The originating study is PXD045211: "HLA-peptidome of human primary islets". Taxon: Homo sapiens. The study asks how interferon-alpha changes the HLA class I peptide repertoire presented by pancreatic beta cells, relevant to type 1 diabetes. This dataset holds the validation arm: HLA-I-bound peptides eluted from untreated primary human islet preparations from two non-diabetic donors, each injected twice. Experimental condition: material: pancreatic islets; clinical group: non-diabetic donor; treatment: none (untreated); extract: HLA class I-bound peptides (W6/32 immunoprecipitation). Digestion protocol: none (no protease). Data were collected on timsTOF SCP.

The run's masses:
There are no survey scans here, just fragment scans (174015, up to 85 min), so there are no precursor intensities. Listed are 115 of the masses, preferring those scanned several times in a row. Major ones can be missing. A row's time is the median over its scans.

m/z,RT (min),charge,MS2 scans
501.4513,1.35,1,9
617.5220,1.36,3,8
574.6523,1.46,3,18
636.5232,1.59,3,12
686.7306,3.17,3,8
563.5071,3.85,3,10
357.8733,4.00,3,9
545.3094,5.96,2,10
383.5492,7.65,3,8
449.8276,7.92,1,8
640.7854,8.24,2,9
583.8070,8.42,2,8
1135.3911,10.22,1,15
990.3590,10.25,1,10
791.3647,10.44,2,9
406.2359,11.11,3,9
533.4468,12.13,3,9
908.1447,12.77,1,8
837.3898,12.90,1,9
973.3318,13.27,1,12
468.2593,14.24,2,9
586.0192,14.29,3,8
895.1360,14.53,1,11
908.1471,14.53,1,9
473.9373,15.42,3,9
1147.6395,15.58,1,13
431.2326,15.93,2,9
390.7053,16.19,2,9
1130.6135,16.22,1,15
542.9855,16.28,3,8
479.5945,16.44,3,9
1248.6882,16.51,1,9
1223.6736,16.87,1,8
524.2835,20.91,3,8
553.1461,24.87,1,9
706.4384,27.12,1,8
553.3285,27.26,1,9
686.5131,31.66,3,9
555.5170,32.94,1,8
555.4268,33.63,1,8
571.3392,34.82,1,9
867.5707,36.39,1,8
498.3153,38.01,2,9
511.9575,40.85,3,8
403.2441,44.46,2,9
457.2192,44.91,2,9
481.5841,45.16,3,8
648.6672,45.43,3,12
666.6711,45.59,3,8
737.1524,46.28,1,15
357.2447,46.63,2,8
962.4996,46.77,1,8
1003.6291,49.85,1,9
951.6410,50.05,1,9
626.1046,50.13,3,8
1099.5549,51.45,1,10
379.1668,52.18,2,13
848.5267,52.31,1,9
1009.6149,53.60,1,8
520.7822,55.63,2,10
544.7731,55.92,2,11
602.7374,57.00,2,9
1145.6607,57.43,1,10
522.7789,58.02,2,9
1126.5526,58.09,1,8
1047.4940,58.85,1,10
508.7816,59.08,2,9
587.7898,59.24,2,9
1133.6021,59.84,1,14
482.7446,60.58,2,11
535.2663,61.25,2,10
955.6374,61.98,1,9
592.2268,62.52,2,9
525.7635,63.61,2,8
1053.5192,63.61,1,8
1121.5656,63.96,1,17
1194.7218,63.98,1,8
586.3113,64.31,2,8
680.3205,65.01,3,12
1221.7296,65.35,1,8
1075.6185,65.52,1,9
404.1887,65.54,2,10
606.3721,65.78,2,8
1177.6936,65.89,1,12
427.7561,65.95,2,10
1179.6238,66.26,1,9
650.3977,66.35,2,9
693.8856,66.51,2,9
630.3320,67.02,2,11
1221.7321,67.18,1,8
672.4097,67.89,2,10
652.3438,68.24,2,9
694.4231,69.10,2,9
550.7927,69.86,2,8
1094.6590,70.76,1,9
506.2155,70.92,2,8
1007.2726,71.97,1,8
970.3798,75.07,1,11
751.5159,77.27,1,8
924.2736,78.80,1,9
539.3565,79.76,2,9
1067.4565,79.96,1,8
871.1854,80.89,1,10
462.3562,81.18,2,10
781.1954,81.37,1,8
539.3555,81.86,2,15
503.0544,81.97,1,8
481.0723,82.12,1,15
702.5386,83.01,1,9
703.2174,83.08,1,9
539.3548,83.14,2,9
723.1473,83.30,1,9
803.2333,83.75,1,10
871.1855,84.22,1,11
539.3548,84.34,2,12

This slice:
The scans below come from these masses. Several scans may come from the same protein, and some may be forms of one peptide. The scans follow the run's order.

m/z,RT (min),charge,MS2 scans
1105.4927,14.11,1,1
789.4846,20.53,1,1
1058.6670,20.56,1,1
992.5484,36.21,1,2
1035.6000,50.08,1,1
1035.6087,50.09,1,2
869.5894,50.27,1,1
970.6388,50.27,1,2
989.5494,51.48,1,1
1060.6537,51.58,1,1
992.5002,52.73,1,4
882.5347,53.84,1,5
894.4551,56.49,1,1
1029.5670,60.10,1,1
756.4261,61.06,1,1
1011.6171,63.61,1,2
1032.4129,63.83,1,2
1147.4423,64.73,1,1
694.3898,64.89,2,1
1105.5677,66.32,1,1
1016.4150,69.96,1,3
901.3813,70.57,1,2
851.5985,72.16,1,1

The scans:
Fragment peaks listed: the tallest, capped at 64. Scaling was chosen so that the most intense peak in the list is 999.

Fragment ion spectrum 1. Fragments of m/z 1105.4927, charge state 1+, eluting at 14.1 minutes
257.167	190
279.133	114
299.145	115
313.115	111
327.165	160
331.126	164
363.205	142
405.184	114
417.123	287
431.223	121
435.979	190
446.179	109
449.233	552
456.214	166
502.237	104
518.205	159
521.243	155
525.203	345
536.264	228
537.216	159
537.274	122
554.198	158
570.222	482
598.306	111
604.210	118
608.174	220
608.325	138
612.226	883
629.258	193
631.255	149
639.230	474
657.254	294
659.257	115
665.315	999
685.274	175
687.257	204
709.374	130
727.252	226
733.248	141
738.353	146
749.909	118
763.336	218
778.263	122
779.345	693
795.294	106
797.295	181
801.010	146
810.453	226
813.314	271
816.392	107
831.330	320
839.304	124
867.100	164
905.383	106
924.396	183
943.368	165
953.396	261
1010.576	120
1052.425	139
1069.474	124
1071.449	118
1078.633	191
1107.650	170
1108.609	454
Ranking:
1) YYNESSSQK: 0.95
Annotation: 665.315 y6; 779.345 y7; 449.233 y4; 570.222 b4; 639.230 b5-H2O; 831.330 b7; 657.254 b5; 813.314 b7-H2O; 536.264 y5; 727.252 b6-NH3; 629.258 a5; 924.396 y8-H2O; 331.126 internal-NES; 537.274 y5 13C; 431.223 y4-H2O; 299.145 a2; 313.115 internal-NES-H2O

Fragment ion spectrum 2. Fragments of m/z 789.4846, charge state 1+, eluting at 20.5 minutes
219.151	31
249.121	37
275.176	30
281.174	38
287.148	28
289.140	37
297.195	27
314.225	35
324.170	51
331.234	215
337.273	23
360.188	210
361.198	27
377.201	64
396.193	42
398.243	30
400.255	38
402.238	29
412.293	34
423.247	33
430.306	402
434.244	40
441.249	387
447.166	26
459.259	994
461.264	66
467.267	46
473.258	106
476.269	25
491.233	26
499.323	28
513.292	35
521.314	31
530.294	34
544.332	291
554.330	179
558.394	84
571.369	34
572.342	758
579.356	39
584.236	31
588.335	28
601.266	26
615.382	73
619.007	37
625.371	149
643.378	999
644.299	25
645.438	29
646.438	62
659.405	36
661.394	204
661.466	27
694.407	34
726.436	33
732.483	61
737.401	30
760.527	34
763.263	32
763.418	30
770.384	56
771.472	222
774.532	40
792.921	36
Ranking:
1) GSSKVLAK: 0.99
Annotation: 643.378 b7; 459.259 b5; 572.342 b6; 430.306 y4; 441.249 b5-H2O; 771.472 prec-H2O; 331.234 y3; 360.188 b4; 554.330 b6-H2O; 625.371 b7-H2O; 558.394 y5; 615.382 a7; 412.293 y4-H2O; 402.238 internal-SSKV; 645.438 y6; 361.198 b4 13C

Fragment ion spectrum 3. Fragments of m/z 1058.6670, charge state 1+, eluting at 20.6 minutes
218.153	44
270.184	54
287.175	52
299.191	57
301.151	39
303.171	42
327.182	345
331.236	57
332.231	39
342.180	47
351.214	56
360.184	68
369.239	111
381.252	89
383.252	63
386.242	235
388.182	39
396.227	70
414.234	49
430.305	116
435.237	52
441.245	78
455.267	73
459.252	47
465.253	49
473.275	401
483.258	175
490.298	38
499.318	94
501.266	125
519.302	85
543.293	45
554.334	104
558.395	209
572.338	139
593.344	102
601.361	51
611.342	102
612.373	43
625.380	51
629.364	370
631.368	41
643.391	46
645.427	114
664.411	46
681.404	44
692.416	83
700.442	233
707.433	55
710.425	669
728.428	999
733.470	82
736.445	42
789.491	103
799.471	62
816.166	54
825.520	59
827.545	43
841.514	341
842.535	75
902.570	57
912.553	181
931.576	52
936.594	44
Relative to scan 2, this peptide measures about 269.18 Da heavier. Shared peaks include that scan's y3, y4, y5 and y6. Shifted by that mass: that scan's b4 to 629.364 (b7 here), b5 to 728.428 (b8 here), b6 to 841.514 (b9 here), b7 to 912.553 (b10 here).
Ranking:
1) GVLGSSKVLAK: 0.99
Annotation: 728.428 b8; 710.425 b8-H2O; 473.275 a6; 629.364 b7; 841.514 b9; 386.242 a5; 700.442 a8; 558.395 y5; 912.553 b10; 483.258 b6-H2O; 501.266 b6; 430.305 y4; 645.427 y6; 789.491 y8; 611.342 b7-H2O; 396.227 b5-H2O; 360.184 internal-GSSK; 331.236 y3; 902.570 y9; 270.184 b3; 601.361 a7; 414.234 b5; 218.153 y2; 303.171 internal-SSK

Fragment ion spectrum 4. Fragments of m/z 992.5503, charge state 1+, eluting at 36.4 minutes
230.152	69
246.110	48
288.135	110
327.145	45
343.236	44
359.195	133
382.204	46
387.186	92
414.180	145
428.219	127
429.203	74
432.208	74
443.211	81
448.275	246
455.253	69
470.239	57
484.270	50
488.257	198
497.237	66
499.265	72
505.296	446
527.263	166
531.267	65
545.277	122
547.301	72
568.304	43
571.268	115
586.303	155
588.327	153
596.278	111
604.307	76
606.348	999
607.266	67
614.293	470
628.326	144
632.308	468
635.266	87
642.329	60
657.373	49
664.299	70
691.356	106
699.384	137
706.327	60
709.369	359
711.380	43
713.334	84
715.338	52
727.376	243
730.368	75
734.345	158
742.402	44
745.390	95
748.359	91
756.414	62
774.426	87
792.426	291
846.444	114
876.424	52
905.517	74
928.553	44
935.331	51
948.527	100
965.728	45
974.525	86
Ranking:
1) SLWTGSITK: 0.99
Annotation: 606.348 y6; 614.293 b6-H2O; 632.308 b6; 505.296 y5; 792.426 y7; 448.275 y4; 727.376 b7-H2O; 488.257 b4; 527.263 b5-H2O; 588.327 y6-H2O; 359.195 internal-TGSI; 545.277 b5; 846.444 b8; 288.135 internal-WT; 745.390 b7; 774.426 y7-H2O; 974.525 prec-H2O; 604.307 a6; 905.517 y8; 230.152 y2-H2O; 470.239 b4-H2O; 246.110 internal-TGS; 343.236 y3-H2O

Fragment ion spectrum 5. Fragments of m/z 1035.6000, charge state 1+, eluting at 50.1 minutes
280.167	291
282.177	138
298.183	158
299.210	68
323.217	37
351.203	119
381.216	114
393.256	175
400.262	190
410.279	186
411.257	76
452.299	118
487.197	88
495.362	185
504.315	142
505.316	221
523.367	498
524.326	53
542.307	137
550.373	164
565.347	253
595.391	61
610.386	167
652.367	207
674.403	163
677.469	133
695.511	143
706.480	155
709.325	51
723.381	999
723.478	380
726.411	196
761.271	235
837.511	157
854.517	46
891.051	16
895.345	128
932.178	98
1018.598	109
Ranking:
1) KLAPISIMY: 0.99
Annotation: 723.381 y6; 523.367 b5; 723.478 b7; 280.167 internal-PIS-H2O; 410.279 b4; 495.362 a5; 393.256 b4-NH3; 610.386 b6; 298.183 internal-PIS; 837.511 b8-NH3; 542.307 internal-PISIM; 411.257 internal-PISI; 854.517 b8

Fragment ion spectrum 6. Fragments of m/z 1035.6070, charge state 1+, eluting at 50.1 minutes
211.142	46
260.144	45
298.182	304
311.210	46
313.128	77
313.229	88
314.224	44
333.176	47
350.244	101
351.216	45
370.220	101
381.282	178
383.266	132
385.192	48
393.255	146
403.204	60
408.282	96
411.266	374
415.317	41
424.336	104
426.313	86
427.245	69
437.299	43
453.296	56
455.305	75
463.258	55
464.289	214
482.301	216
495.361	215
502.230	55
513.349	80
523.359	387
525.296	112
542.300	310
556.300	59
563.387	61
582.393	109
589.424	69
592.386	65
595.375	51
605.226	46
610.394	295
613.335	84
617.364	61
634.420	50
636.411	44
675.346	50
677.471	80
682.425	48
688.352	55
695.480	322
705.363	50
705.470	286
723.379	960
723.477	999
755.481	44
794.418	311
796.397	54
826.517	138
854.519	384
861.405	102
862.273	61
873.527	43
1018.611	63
The same precursor as scan 5 and at about the same time. Recurring here: that scan's b5, b6, b7, b8 and y6.
Ranking:
1) KLAPISIMY: 0.99
Annotation: 723.477 b7; 723.379 y6; 523.359 b5; 854.519 b8; 411.266 internal-PISI; 695.480 a7; 794.418 y7; 542.300 internal-PISIM; 298.182 internal-PIS; 610.394 b6; 705.470 b7-H2O; 495.361 a5; 393.255 b4-NH3; 826.517 a8; 582.393 a6; 313.229 b3; 313.128 y2; 592.386 b6-H2O; 705.363 y6-H2O; 211.142 internal-PI

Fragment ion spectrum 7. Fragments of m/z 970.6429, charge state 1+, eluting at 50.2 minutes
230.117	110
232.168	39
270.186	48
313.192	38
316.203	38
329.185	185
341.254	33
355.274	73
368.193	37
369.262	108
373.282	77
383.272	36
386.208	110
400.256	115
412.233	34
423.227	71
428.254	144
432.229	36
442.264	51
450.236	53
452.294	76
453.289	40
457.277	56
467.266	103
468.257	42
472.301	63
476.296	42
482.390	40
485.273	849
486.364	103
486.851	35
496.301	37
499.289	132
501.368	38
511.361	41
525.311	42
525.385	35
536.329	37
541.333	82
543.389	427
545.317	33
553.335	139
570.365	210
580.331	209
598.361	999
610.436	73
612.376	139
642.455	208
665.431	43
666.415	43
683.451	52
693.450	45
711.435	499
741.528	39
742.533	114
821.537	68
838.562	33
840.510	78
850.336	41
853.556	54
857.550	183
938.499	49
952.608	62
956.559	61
Ranking:
1) TQVVGILKI: 0.99
Annotation: 598.361 b6; 485.273 b5; 711.435 b7; 543.389 y5; 570.365 a6; 642.455 y6; 329.185 b3; 428.254 b4; 400.256 a4; 230.117 b2; 486.364 y4; 467.266 b5-H2O; 373.282 y3; 355.274 y3-H2O; 821.537 b8-H2O; 952.608 prec-H2O; 457.277 a5; 683.451 a7; 270.186 internal-VGI; 693.450 b7-H2O; 468.257 b5-NH3; 741.528 y7; 383.272 internal-VGIL

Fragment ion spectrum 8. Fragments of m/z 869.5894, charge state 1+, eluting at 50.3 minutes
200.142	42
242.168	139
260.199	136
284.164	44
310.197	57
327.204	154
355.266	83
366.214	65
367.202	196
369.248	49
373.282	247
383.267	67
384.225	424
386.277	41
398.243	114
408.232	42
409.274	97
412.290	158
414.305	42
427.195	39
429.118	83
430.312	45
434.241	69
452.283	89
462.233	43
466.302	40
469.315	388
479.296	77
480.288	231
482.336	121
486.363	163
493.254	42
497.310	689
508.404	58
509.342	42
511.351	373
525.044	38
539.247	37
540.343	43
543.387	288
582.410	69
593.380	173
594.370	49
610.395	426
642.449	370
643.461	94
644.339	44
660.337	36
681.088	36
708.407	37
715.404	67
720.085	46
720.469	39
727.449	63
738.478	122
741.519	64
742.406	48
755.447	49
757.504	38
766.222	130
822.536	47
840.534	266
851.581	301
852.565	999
Relative to scan 7, this peptide measures about 101.05 Da lighter. The peaks in common include scan 7's y3, y4, y5, y6 and y7. Shifted by that mass: that scan's b4 to 327.204 (b3 here), b5 to 384.225 (b4 here), b6 to 497.310 (b5 here), b7 to 610.395 (b6 here).
Ranking:
1) QVVGILKI: 0.99
Annotation: 852.565 prec-NH3; 497.310 b5; 610.395 b6; 384.225 b4; 469.315 a5; 642.449 y6; 851.581 prec-H2O; 543.387 y5; 373.282 y3; 480.288 b5-NH3; 367.202 b4-NH3; 486.363 y4; 412.290 internal-GILK; 327.204 b3; 260.199 y2; 738.478 b7; 643.461 y6 13C; 355.266 y3-H2O; 479.296 b5-H2O; 383.267 internal-VGIL; 366.214 b4-H2O; 741.519 y7; 369.248 internal-VVGI; 200.142 a2; 720.469 b7-H2O

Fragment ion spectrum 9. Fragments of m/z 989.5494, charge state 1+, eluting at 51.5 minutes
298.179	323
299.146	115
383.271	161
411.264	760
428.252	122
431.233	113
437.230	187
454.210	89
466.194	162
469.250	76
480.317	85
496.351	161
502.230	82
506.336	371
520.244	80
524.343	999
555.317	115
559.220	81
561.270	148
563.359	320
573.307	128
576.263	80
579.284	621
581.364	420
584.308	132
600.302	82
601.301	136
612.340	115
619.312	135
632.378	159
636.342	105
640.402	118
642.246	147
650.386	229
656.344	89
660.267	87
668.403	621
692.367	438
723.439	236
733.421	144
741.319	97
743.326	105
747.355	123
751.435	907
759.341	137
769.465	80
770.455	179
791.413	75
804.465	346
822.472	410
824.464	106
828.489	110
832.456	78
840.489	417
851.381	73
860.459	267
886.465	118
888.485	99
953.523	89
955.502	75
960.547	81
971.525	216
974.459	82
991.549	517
Ranking:
1) TPVLLGSTAM: 0.99
Annotation: 524.343 b5; 751.435 b8-H2O; 411.264 b4; 668.403 b7; 579.284 y6; 692.367 y7; 581.364 b6; 840.489 b9; 822.472 b9-H2O; 506.336 b5-H2O; 298.179 b3; 563.359 b6-H2O; 650.386 b7-H2O; 971.525 prec-H2O; 466.194 y5; 383.271 a4; 496.351 a5; 561.270 y6-H2O; 640.402 a7; 888.485 y9; 480.317 internal-PVLLG; 769.465 b8; 791.413 y8

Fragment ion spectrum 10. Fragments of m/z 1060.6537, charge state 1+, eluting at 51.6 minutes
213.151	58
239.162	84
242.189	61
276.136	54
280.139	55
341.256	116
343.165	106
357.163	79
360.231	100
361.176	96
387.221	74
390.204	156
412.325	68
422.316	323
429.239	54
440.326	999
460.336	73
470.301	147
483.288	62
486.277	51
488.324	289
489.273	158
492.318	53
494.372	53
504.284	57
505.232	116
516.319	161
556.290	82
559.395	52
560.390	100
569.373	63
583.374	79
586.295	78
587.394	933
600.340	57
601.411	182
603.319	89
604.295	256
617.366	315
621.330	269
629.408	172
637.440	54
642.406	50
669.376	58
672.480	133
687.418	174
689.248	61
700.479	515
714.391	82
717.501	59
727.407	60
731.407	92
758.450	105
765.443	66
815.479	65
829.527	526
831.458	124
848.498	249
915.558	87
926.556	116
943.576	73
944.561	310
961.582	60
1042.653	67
Ranking:
1) VLKVFLENV: 0.99
Annotation: 440.326 b4; 587.394 b5; 829.527 b7; 700.479 b6; 422.316 b4-H2O; 944.561 y8-NH3; 488.324 internal-LKVF; 621.330 y5; 604.295 y5-NH3; 848.498 y7; 489.273 internal-VFLE; 390.204 internal-FLE; 672.480 a6; 831.458 y7-NH3; 926.556 b8-NH3; 341.256 b3; 343.165 y3-H2O; 360.231 internal-VFL; 361.176 y3; 603.319 y5-H2O; 943.576 b8; 1042.653 prec-H2O; 242.189 internal-LK; 961.582 y8; 559.395 a5

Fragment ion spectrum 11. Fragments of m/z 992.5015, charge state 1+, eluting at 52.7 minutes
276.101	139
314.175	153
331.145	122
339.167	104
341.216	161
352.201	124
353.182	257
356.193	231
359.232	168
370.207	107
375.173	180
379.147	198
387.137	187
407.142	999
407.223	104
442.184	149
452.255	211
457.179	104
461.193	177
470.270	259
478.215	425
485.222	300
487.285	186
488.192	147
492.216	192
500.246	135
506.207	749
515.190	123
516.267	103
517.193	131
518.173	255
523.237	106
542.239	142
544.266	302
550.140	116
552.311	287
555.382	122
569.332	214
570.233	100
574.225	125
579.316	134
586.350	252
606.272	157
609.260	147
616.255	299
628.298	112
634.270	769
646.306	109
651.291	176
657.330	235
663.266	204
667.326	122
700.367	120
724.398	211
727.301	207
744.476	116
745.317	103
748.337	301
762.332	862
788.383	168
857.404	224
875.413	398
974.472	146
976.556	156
Ranking:
1) SMGMVQQLV: 0.99
Annotation: 407.142 b4; 762.332 b7; 634.270 b6; 506.207 b5; 478.215 a5; 875.413 b8; 616.255 b6-H2O; 470.270 y4-NH3; 586.350 y5; 356.193 internal-VQQ; 857.404 b8-H2O; 569.332 y5-NH3; 379.147 a4; 487.285 y4; 359.232 y3; 341.216 y3-H2O; 606.272 a6; 488.192 b5-H2O; 974.472 prec-H2O; 276.101 b3; 700.367 y6-NH3; 370.207 internal-QQL; 745.317 b7-NH3

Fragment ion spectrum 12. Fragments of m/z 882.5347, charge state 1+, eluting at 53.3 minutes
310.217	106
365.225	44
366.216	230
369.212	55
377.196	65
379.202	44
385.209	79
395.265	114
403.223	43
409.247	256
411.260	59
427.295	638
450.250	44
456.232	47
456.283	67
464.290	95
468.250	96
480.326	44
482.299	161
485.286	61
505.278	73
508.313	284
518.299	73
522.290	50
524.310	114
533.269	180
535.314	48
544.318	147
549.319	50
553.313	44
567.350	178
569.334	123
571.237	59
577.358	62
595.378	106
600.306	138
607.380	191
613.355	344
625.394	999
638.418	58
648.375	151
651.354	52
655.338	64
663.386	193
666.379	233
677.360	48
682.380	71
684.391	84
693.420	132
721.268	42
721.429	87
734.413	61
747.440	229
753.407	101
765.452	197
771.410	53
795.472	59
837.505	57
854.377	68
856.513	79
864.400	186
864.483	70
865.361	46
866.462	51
Ranking:
1) GTVPTPLVV: 0.99
Annotation: 625.394 y6; 427.295 y4; 508.313 internal-PTPLV; 409.247 internal-PTPL; 666.379 b7; 747.440 b8-H2O; 765.452 b8; 607.380 y6-H2O; 648.375 b7-H2O; 310.217 internal-PLV; 411.260 internal-TPLV; 456.232 b5; 553.313 b6

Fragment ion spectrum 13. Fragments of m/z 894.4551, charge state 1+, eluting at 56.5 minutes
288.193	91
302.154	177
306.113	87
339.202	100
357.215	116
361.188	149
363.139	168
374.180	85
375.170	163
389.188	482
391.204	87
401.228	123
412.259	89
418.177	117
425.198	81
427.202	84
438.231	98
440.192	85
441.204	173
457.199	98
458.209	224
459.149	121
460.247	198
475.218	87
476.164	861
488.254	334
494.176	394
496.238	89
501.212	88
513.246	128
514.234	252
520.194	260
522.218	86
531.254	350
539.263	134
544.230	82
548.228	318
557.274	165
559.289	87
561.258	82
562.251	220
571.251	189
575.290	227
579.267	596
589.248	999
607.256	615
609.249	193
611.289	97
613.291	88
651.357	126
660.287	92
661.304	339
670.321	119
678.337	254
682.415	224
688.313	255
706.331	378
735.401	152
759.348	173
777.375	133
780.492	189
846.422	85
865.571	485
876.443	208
Ranking:
1) SMSMGLVAV: 0.99
Annotation: 589.248 b6-H2O; 476.164 b5-H2O; 607.256 b6; 579.267 a6; 389.188 internal-SMGL; 494.176 b5; 706.331 b7; 688.313 b7-H2O; 678.337 a7; 876.443 prec-H2O; 302.154 internal-MGL; 401.228 internal-MGLV; 288.193 y3; 306.113 b3

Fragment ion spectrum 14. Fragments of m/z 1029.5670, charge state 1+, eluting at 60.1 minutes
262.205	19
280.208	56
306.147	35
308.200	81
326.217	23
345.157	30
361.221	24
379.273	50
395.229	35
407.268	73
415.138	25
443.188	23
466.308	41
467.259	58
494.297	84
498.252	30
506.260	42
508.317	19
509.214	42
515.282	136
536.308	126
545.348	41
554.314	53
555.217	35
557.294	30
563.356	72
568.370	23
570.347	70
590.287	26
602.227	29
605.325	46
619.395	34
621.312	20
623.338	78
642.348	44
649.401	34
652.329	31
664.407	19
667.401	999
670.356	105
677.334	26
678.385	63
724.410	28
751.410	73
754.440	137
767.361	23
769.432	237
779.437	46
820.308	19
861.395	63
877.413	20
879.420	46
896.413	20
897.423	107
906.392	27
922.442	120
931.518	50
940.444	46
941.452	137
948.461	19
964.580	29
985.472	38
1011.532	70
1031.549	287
Ranking:
1) FQSPPIVEL: 0.99
Annotation: 667.401 y6; 769.432 b7; 754.440 y7; 536.308 internal-PPIVE; 670.356 b6; 308.200 internal-PPI; 407.268 internal-PPIV; 751.410 b7-H2O; 570.347 y5; 1011.532 prec-H2O; 395.229 internal-SPPI; 649.401 y6-H2O; 652.329 b6-H2O; 557.294 b5; 443.188 b4-NH3

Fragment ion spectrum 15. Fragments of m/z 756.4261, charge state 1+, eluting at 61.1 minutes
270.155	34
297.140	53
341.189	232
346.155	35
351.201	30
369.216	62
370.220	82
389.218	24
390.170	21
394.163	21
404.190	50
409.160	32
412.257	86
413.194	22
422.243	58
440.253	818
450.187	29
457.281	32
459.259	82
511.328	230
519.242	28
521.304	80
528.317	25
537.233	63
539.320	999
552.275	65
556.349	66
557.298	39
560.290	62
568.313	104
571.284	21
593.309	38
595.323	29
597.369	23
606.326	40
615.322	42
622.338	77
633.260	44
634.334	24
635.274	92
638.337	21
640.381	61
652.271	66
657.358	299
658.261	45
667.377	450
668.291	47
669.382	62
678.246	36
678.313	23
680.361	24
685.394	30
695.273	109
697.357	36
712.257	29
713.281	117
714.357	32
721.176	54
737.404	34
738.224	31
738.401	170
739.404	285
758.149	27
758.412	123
Ranking:
1) VPTAAVQA: 0.99
Annotation: 539.320 b6; 440.253 b5; 667.377 b7; 657.358 y7; 739.404 prec-NH3; 511.328 a6; 738.401 prec-H2O; 568.313 internal-PTAAVQ; 412.257 a5; 459.259 y5; 521.304 b6-H2O; 369.216 b4; 422.243 b5-H2O; 351.201 b4-H2O

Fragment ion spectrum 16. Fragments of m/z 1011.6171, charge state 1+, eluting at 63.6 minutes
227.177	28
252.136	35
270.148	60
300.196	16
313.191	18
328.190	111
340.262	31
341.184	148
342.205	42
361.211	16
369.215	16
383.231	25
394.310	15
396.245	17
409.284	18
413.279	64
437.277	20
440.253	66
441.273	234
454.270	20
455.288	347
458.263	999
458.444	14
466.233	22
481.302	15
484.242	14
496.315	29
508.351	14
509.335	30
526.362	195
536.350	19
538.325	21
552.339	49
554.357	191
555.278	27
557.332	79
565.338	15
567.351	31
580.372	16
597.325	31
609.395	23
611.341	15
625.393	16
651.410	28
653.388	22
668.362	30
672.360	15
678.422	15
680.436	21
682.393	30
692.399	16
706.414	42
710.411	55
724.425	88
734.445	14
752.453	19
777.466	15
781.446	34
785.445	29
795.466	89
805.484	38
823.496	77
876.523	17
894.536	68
Ranking:
1) LLLDVPTAAV: 0.99
Annotation: 458.263 y5; 455.288 b4; 441.273 internal-LLDV; 526.362 a5; 554.357 b5; 341.184 internal-PTAA; 328.190 internal-LDV; 557.332 y6; 823.496 b8; 894.536 b9; 440.253 y5-H2O; 270.148 internal-PTA; 342.205 internal-LLD; 805.484 b8-H2O; 252.136 internal-PTA-H2O; 340.262 b3; 785.445 y8; 227.177 b2; 651.410 b6; 752.453 b7; 536.350 b5-H2O; 876.523 b9-H2O; 361.211 y4; 369.215 internal-VPTA; 672.360 y7; 734.445 b7-H2O

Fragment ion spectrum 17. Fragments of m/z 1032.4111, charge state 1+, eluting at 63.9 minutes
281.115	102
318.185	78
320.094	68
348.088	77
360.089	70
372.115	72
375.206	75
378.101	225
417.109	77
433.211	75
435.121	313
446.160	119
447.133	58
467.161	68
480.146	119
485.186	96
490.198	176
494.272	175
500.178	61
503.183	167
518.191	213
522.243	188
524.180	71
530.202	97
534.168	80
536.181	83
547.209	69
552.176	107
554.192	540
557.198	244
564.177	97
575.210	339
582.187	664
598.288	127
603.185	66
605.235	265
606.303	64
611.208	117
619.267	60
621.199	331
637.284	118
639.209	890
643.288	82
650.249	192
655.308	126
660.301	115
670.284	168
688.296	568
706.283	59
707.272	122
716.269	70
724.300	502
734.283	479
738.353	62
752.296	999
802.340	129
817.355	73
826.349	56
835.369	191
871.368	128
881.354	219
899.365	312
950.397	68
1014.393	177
Ranking:
1) DDM(ox)GFGLFD: 0.99
Annotation: 752.296 b7; 639.209 b6; 582.187 b5; 688.296 b7-CH4SO; 554.192 a5; 724.300 a7; 734.283 b7-H2O; 575.210 b6-CH4SO; 621.199 b6-H2O; 435.121 b4; 899.365 b8; 378.101 b3; 881.354 b8-H2O; 518.191 b5-CH4SO; 835.369 b8-CH4SO; 1014.393 prec-H2O; 802.340 y7; 871.368 a8; 598.288 y5; 655.308 y6; 611.208 a6; 281.115 y2; 564.177 b5-H2O; 318.185 internal-FGL; 417.109 b4-H2O; 375.206 internal-GFGL; 433.211 y4-H2O; 467.161 internal-DM(ox)GF; 320.094 internal-DM(ox)G; 738.353 y7-CH4SO

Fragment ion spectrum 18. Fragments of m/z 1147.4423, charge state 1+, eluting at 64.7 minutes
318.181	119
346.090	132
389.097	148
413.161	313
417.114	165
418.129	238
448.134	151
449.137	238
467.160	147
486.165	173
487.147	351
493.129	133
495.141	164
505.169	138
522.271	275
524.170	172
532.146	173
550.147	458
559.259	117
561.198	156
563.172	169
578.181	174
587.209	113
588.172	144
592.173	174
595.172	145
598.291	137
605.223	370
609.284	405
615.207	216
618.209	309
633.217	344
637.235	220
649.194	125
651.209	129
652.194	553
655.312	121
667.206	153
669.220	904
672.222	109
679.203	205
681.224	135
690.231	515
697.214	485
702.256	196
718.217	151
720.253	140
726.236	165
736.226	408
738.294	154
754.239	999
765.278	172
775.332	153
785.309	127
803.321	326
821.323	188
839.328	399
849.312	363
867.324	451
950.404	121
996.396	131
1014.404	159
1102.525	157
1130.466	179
Compared with scan 17, the neutral mass is about 115.03 Da heavier. The peaks in common include scan 17's y5 and y6. Shifted by that mass: that scan's b3 to 493.129 (b4 here), b4 to 550.147 (b5 here), b5 to 697.214 (b6 here), b6 to 754.239 (b7 here), b7 to 867.324 (b8 here).
Ranking:
1) DDDM(ox)GFGLFD: 0.99
Annotation: 754.239 b7; 669.220 a6; 690.231 b7-CH4SO; 697.214 b6; 550.147 b5; 867.324 b8; 736.226 b7-H2O; 839.328 a8; 849.312 b8-H2O; 633.217 b6-CH4SO; 803.321 b8-CH4SO; 679.203 b6-H2O; 726.236 a7; 467.160 internal-DM(ox)GF; 598.291 y5; 493.129 b4; 346.090 b3; 950.404 b9-CH4SO; 655.312 y6; 318.181 internal-FGL

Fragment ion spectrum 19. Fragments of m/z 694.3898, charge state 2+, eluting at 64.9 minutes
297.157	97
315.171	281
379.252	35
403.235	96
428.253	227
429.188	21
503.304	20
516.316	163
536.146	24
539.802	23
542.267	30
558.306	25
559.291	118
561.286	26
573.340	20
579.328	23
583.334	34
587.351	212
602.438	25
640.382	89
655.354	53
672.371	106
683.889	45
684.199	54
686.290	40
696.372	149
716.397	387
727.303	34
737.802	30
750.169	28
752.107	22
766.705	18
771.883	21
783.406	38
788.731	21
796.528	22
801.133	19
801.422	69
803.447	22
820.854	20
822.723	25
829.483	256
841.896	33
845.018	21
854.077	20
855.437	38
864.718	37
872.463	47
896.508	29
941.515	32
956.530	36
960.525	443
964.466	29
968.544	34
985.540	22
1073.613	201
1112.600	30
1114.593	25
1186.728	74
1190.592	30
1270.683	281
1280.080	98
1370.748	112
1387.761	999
Ranking:
1) NSIIMLEALERV: 0.99
Annotation: 1387.761 prec; 960.525 y8; 716.397 y6; 315.171 b3; 1270.683 b11; 829.483 y7; 428.253 b4; 587.351 y5; 1073.613 y9; 516.316 y4; 559.291 b5; 672.371 b6; 297.157 b3-H2O; 403.235 y3; 801.422 b7; 655.354 b6-NH3; 872.463 b8; 783.406 b7-H2O; 855.437 b8-NH3; 968.544 b9-NH3; 542.267 b5-NH3; 1114.593 b10; 985.540 b9

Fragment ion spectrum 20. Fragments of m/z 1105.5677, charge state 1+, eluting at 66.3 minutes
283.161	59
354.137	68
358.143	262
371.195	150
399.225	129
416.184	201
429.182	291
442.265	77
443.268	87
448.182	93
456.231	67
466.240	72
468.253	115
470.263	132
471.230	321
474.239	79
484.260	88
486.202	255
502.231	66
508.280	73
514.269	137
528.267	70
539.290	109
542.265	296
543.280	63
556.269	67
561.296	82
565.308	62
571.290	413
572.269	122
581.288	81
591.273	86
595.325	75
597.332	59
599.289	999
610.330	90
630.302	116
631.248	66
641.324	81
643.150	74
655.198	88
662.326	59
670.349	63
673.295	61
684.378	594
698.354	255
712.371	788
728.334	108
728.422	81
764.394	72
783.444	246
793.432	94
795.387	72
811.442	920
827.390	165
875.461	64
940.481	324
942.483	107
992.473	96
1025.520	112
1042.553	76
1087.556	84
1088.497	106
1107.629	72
Ranking:
1) LPMEAGLVEF: 0.98
Annotation: 599.289 b6; 811.442 b8; 712.371 b7; 684.378 a7; 571.290 a6; 940.481 b9; 471.230 b4; 542.265 b5; 429.182 internal-PMEA; 358.143 internal-PME; 486.202 internal-PMEAG; 783.444 a8; 371.195 internal-EAGL; 514.269 a5; 399.225 internal-GLVE; 992.473 y9; 793.432 b8-H2O; 1087.556 prec-H2O; 764.394 y7

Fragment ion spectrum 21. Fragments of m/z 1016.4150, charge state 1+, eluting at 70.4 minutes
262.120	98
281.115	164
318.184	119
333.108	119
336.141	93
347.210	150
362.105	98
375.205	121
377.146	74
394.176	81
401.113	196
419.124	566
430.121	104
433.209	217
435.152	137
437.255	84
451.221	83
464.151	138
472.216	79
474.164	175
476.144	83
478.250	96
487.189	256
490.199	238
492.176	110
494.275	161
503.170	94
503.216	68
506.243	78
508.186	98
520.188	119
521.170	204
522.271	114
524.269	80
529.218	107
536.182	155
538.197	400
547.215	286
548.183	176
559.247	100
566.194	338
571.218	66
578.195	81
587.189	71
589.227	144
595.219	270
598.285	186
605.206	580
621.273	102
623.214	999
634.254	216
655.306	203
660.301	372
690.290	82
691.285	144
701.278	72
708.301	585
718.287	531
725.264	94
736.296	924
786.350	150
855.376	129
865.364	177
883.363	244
Relative to scan 17, this peptide measures about 16.00 Da lighter. Recurring here: scan 17's y2, y5 and y6. Moved by the same mass: that scan's b3 to 362.105, b4 to 419.124, b5 to 566.194, b6 to 623.214, b7 to 736.296.
Ranking:
1) DDMGFGLFD: 0.99
Annotation: 623.214 b6; 736.296 b7; 708.301 a7; 605.206 b6-H2O; 419.124 b4; 718.287 b7-H2O; 538.197 a5; 566.194 b5; 595.219 a6; 883.363 b8; 433.209 y4-H2O; 655.306 y6; 401.113 b4-H2O; 598.285 y5; 865.364 b8-H2O; 548.183 b5-H2O; 281.115 y2; 786.350 y7; 855.376 a8; 375.205 internal-GFGL; 318.184 internal-FGL; 362.105 b3; 262.120 internal-GFG; 336.141 internal-MGF; 451.221 y4

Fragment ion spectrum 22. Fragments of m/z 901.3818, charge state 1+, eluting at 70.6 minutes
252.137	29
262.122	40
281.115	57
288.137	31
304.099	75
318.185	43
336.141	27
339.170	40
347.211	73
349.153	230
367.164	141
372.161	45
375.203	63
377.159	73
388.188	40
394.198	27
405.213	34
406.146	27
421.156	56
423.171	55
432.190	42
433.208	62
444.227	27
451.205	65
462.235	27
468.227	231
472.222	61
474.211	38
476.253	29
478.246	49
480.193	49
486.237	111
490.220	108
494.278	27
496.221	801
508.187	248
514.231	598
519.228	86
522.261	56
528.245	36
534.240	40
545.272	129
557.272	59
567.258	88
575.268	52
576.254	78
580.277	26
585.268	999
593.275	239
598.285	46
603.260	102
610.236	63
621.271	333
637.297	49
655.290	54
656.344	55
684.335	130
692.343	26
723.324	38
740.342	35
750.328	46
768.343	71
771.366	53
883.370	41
Against scan 21, this peptide measures about 115.03 Da lighter. Recurring here: scan 21's y2 and y5. Shifted by that mass: that scan's b4 to 304.099 (b3 here), b6 to 508.187 (b5 here), b7 to 621.271 (b6 here), b8 to 768.343 (b7 here).
Ranking:
1) DMGFGLFD: 0.99
Annotation: 621.271 b6; 508.187 b5; 593.275 a6; 603.260 b6-H2O; 304.099 b3; 768.343 b7; 433.208 y4-H2O; 281.115 y2; 480.193 a5; 637.297 y6-H2O; 750.328 b7-H2O; 598.285 y5; 883.370 prec-H2O; 740.342 a7; 394.198 y3; 580.277 y5-H2O

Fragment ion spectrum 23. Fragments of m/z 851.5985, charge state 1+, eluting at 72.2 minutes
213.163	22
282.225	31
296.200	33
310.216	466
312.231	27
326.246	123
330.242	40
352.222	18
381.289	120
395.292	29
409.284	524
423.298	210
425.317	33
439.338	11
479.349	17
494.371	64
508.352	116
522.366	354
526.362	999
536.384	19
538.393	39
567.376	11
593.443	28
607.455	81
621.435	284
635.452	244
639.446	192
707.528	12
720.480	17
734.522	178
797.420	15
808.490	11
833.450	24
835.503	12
Ranking:
1) LVIPVVVL: 0.99
Annotation: 526.362 y5; 409.284 internal-VIPV; 310.216 internal-VIP; 522.366 b5; 621.435 b6; 423.298 b4; 639.446 y6; 326.246 b3; 494.371 a5; 330.242 y3; 296.200 internal-PVV; 593.443 a6; 312.231 y3-H2O; 213.163 b2

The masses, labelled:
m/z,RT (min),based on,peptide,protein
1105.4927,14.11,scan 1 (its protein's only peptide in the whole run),YYNESSSQK,TUBB6 (rests on one peptide)
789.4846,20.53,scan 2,GSSKVLAK,AGPAT3
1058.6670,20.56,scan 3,GVLGSSKVLAK,AGPAT3
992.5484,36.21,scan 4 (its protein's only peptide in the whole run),SLWTGSITK,NWD2 (rests on one peptide)
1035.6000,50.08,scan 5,KLAPISIMY,MT-ND2
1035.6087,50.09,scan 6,KLAPISIMY,MT-ND2
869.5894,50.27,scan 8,QVVGILKI,CAPZA2
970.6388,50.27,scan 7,TQVVGILKI,CAPZA2
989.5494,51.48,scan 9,TPVLLGSTAM,ZMYM2
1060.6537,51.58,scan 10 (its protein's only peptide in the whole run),VLKVFLENV,H4C1 (rests on one peptide)
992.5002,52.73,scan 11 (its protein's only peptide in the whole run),SMGMVQQLV,HSPBP1 (rests on one peptide)
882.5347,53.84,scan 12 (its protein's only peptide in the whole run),GTVPTPLVV,NFS1 (rests on one peptide)
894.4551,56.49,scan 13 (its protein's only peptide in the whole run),SMSMGLVAV,TANGO6 (rests on one peptide)
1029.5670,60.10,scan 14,FQSPPIVEL,ELMO2
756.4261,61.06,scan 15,VPTAAVQA,IFI30
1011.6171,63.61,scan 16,LLLDVPTAAV,IFI30
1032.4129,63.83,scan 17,DDM(ox)GFGLFD,RPLP2 (or a close relative)
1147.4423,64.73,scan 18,DDDM(ox)GFGLFD,RPLP2 (or a close relative)
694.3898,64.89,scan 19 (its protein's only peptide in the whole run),NSIIMLEALERV,SNRPGP15 (or a close relative) (rests on one peptide)
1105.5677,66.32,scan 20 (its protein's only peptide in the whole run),LPMEAGLVEF,LPCAT2 (rests on one peptide)
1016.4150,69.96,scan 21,DDMGFGLFD,RPLP2 (or a close relative)
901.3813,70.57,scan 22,DMGFGLFD,RPLP2 (or a close relative)
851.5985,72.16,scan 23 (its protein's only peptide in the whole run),LVIPVVVL,PAM (rests on one peptide)

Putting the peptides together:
- Scans 2 and 3: 2 peptides of 1-acyl-sn-glycerol-3-phosphate acyltransferase gamma (AGPAT3, Q9NRZ7). These scans cover residues 113-123 of its 376 residues.
- Scans 7 and 8: 2 peptides of F-actin-capping protein subunit alpha-2 (CAPZA2, P47755). These scans cover residues 186-194 of its 286 residues.
- Scans 15 and 16: 2 peptides of Gamma-interferon-inducible lysosomal thiol reductase (IFI30, P13284). These scans cover residues 15-26 of its 250 residues.
- Scans 17, 18, 21 and 22: 3 peptides of Large ribosomal subunit protein P2 (RPLP2, P05387). These scans cover residues 106-115 of its 115 residues. Each could also come from a close relative.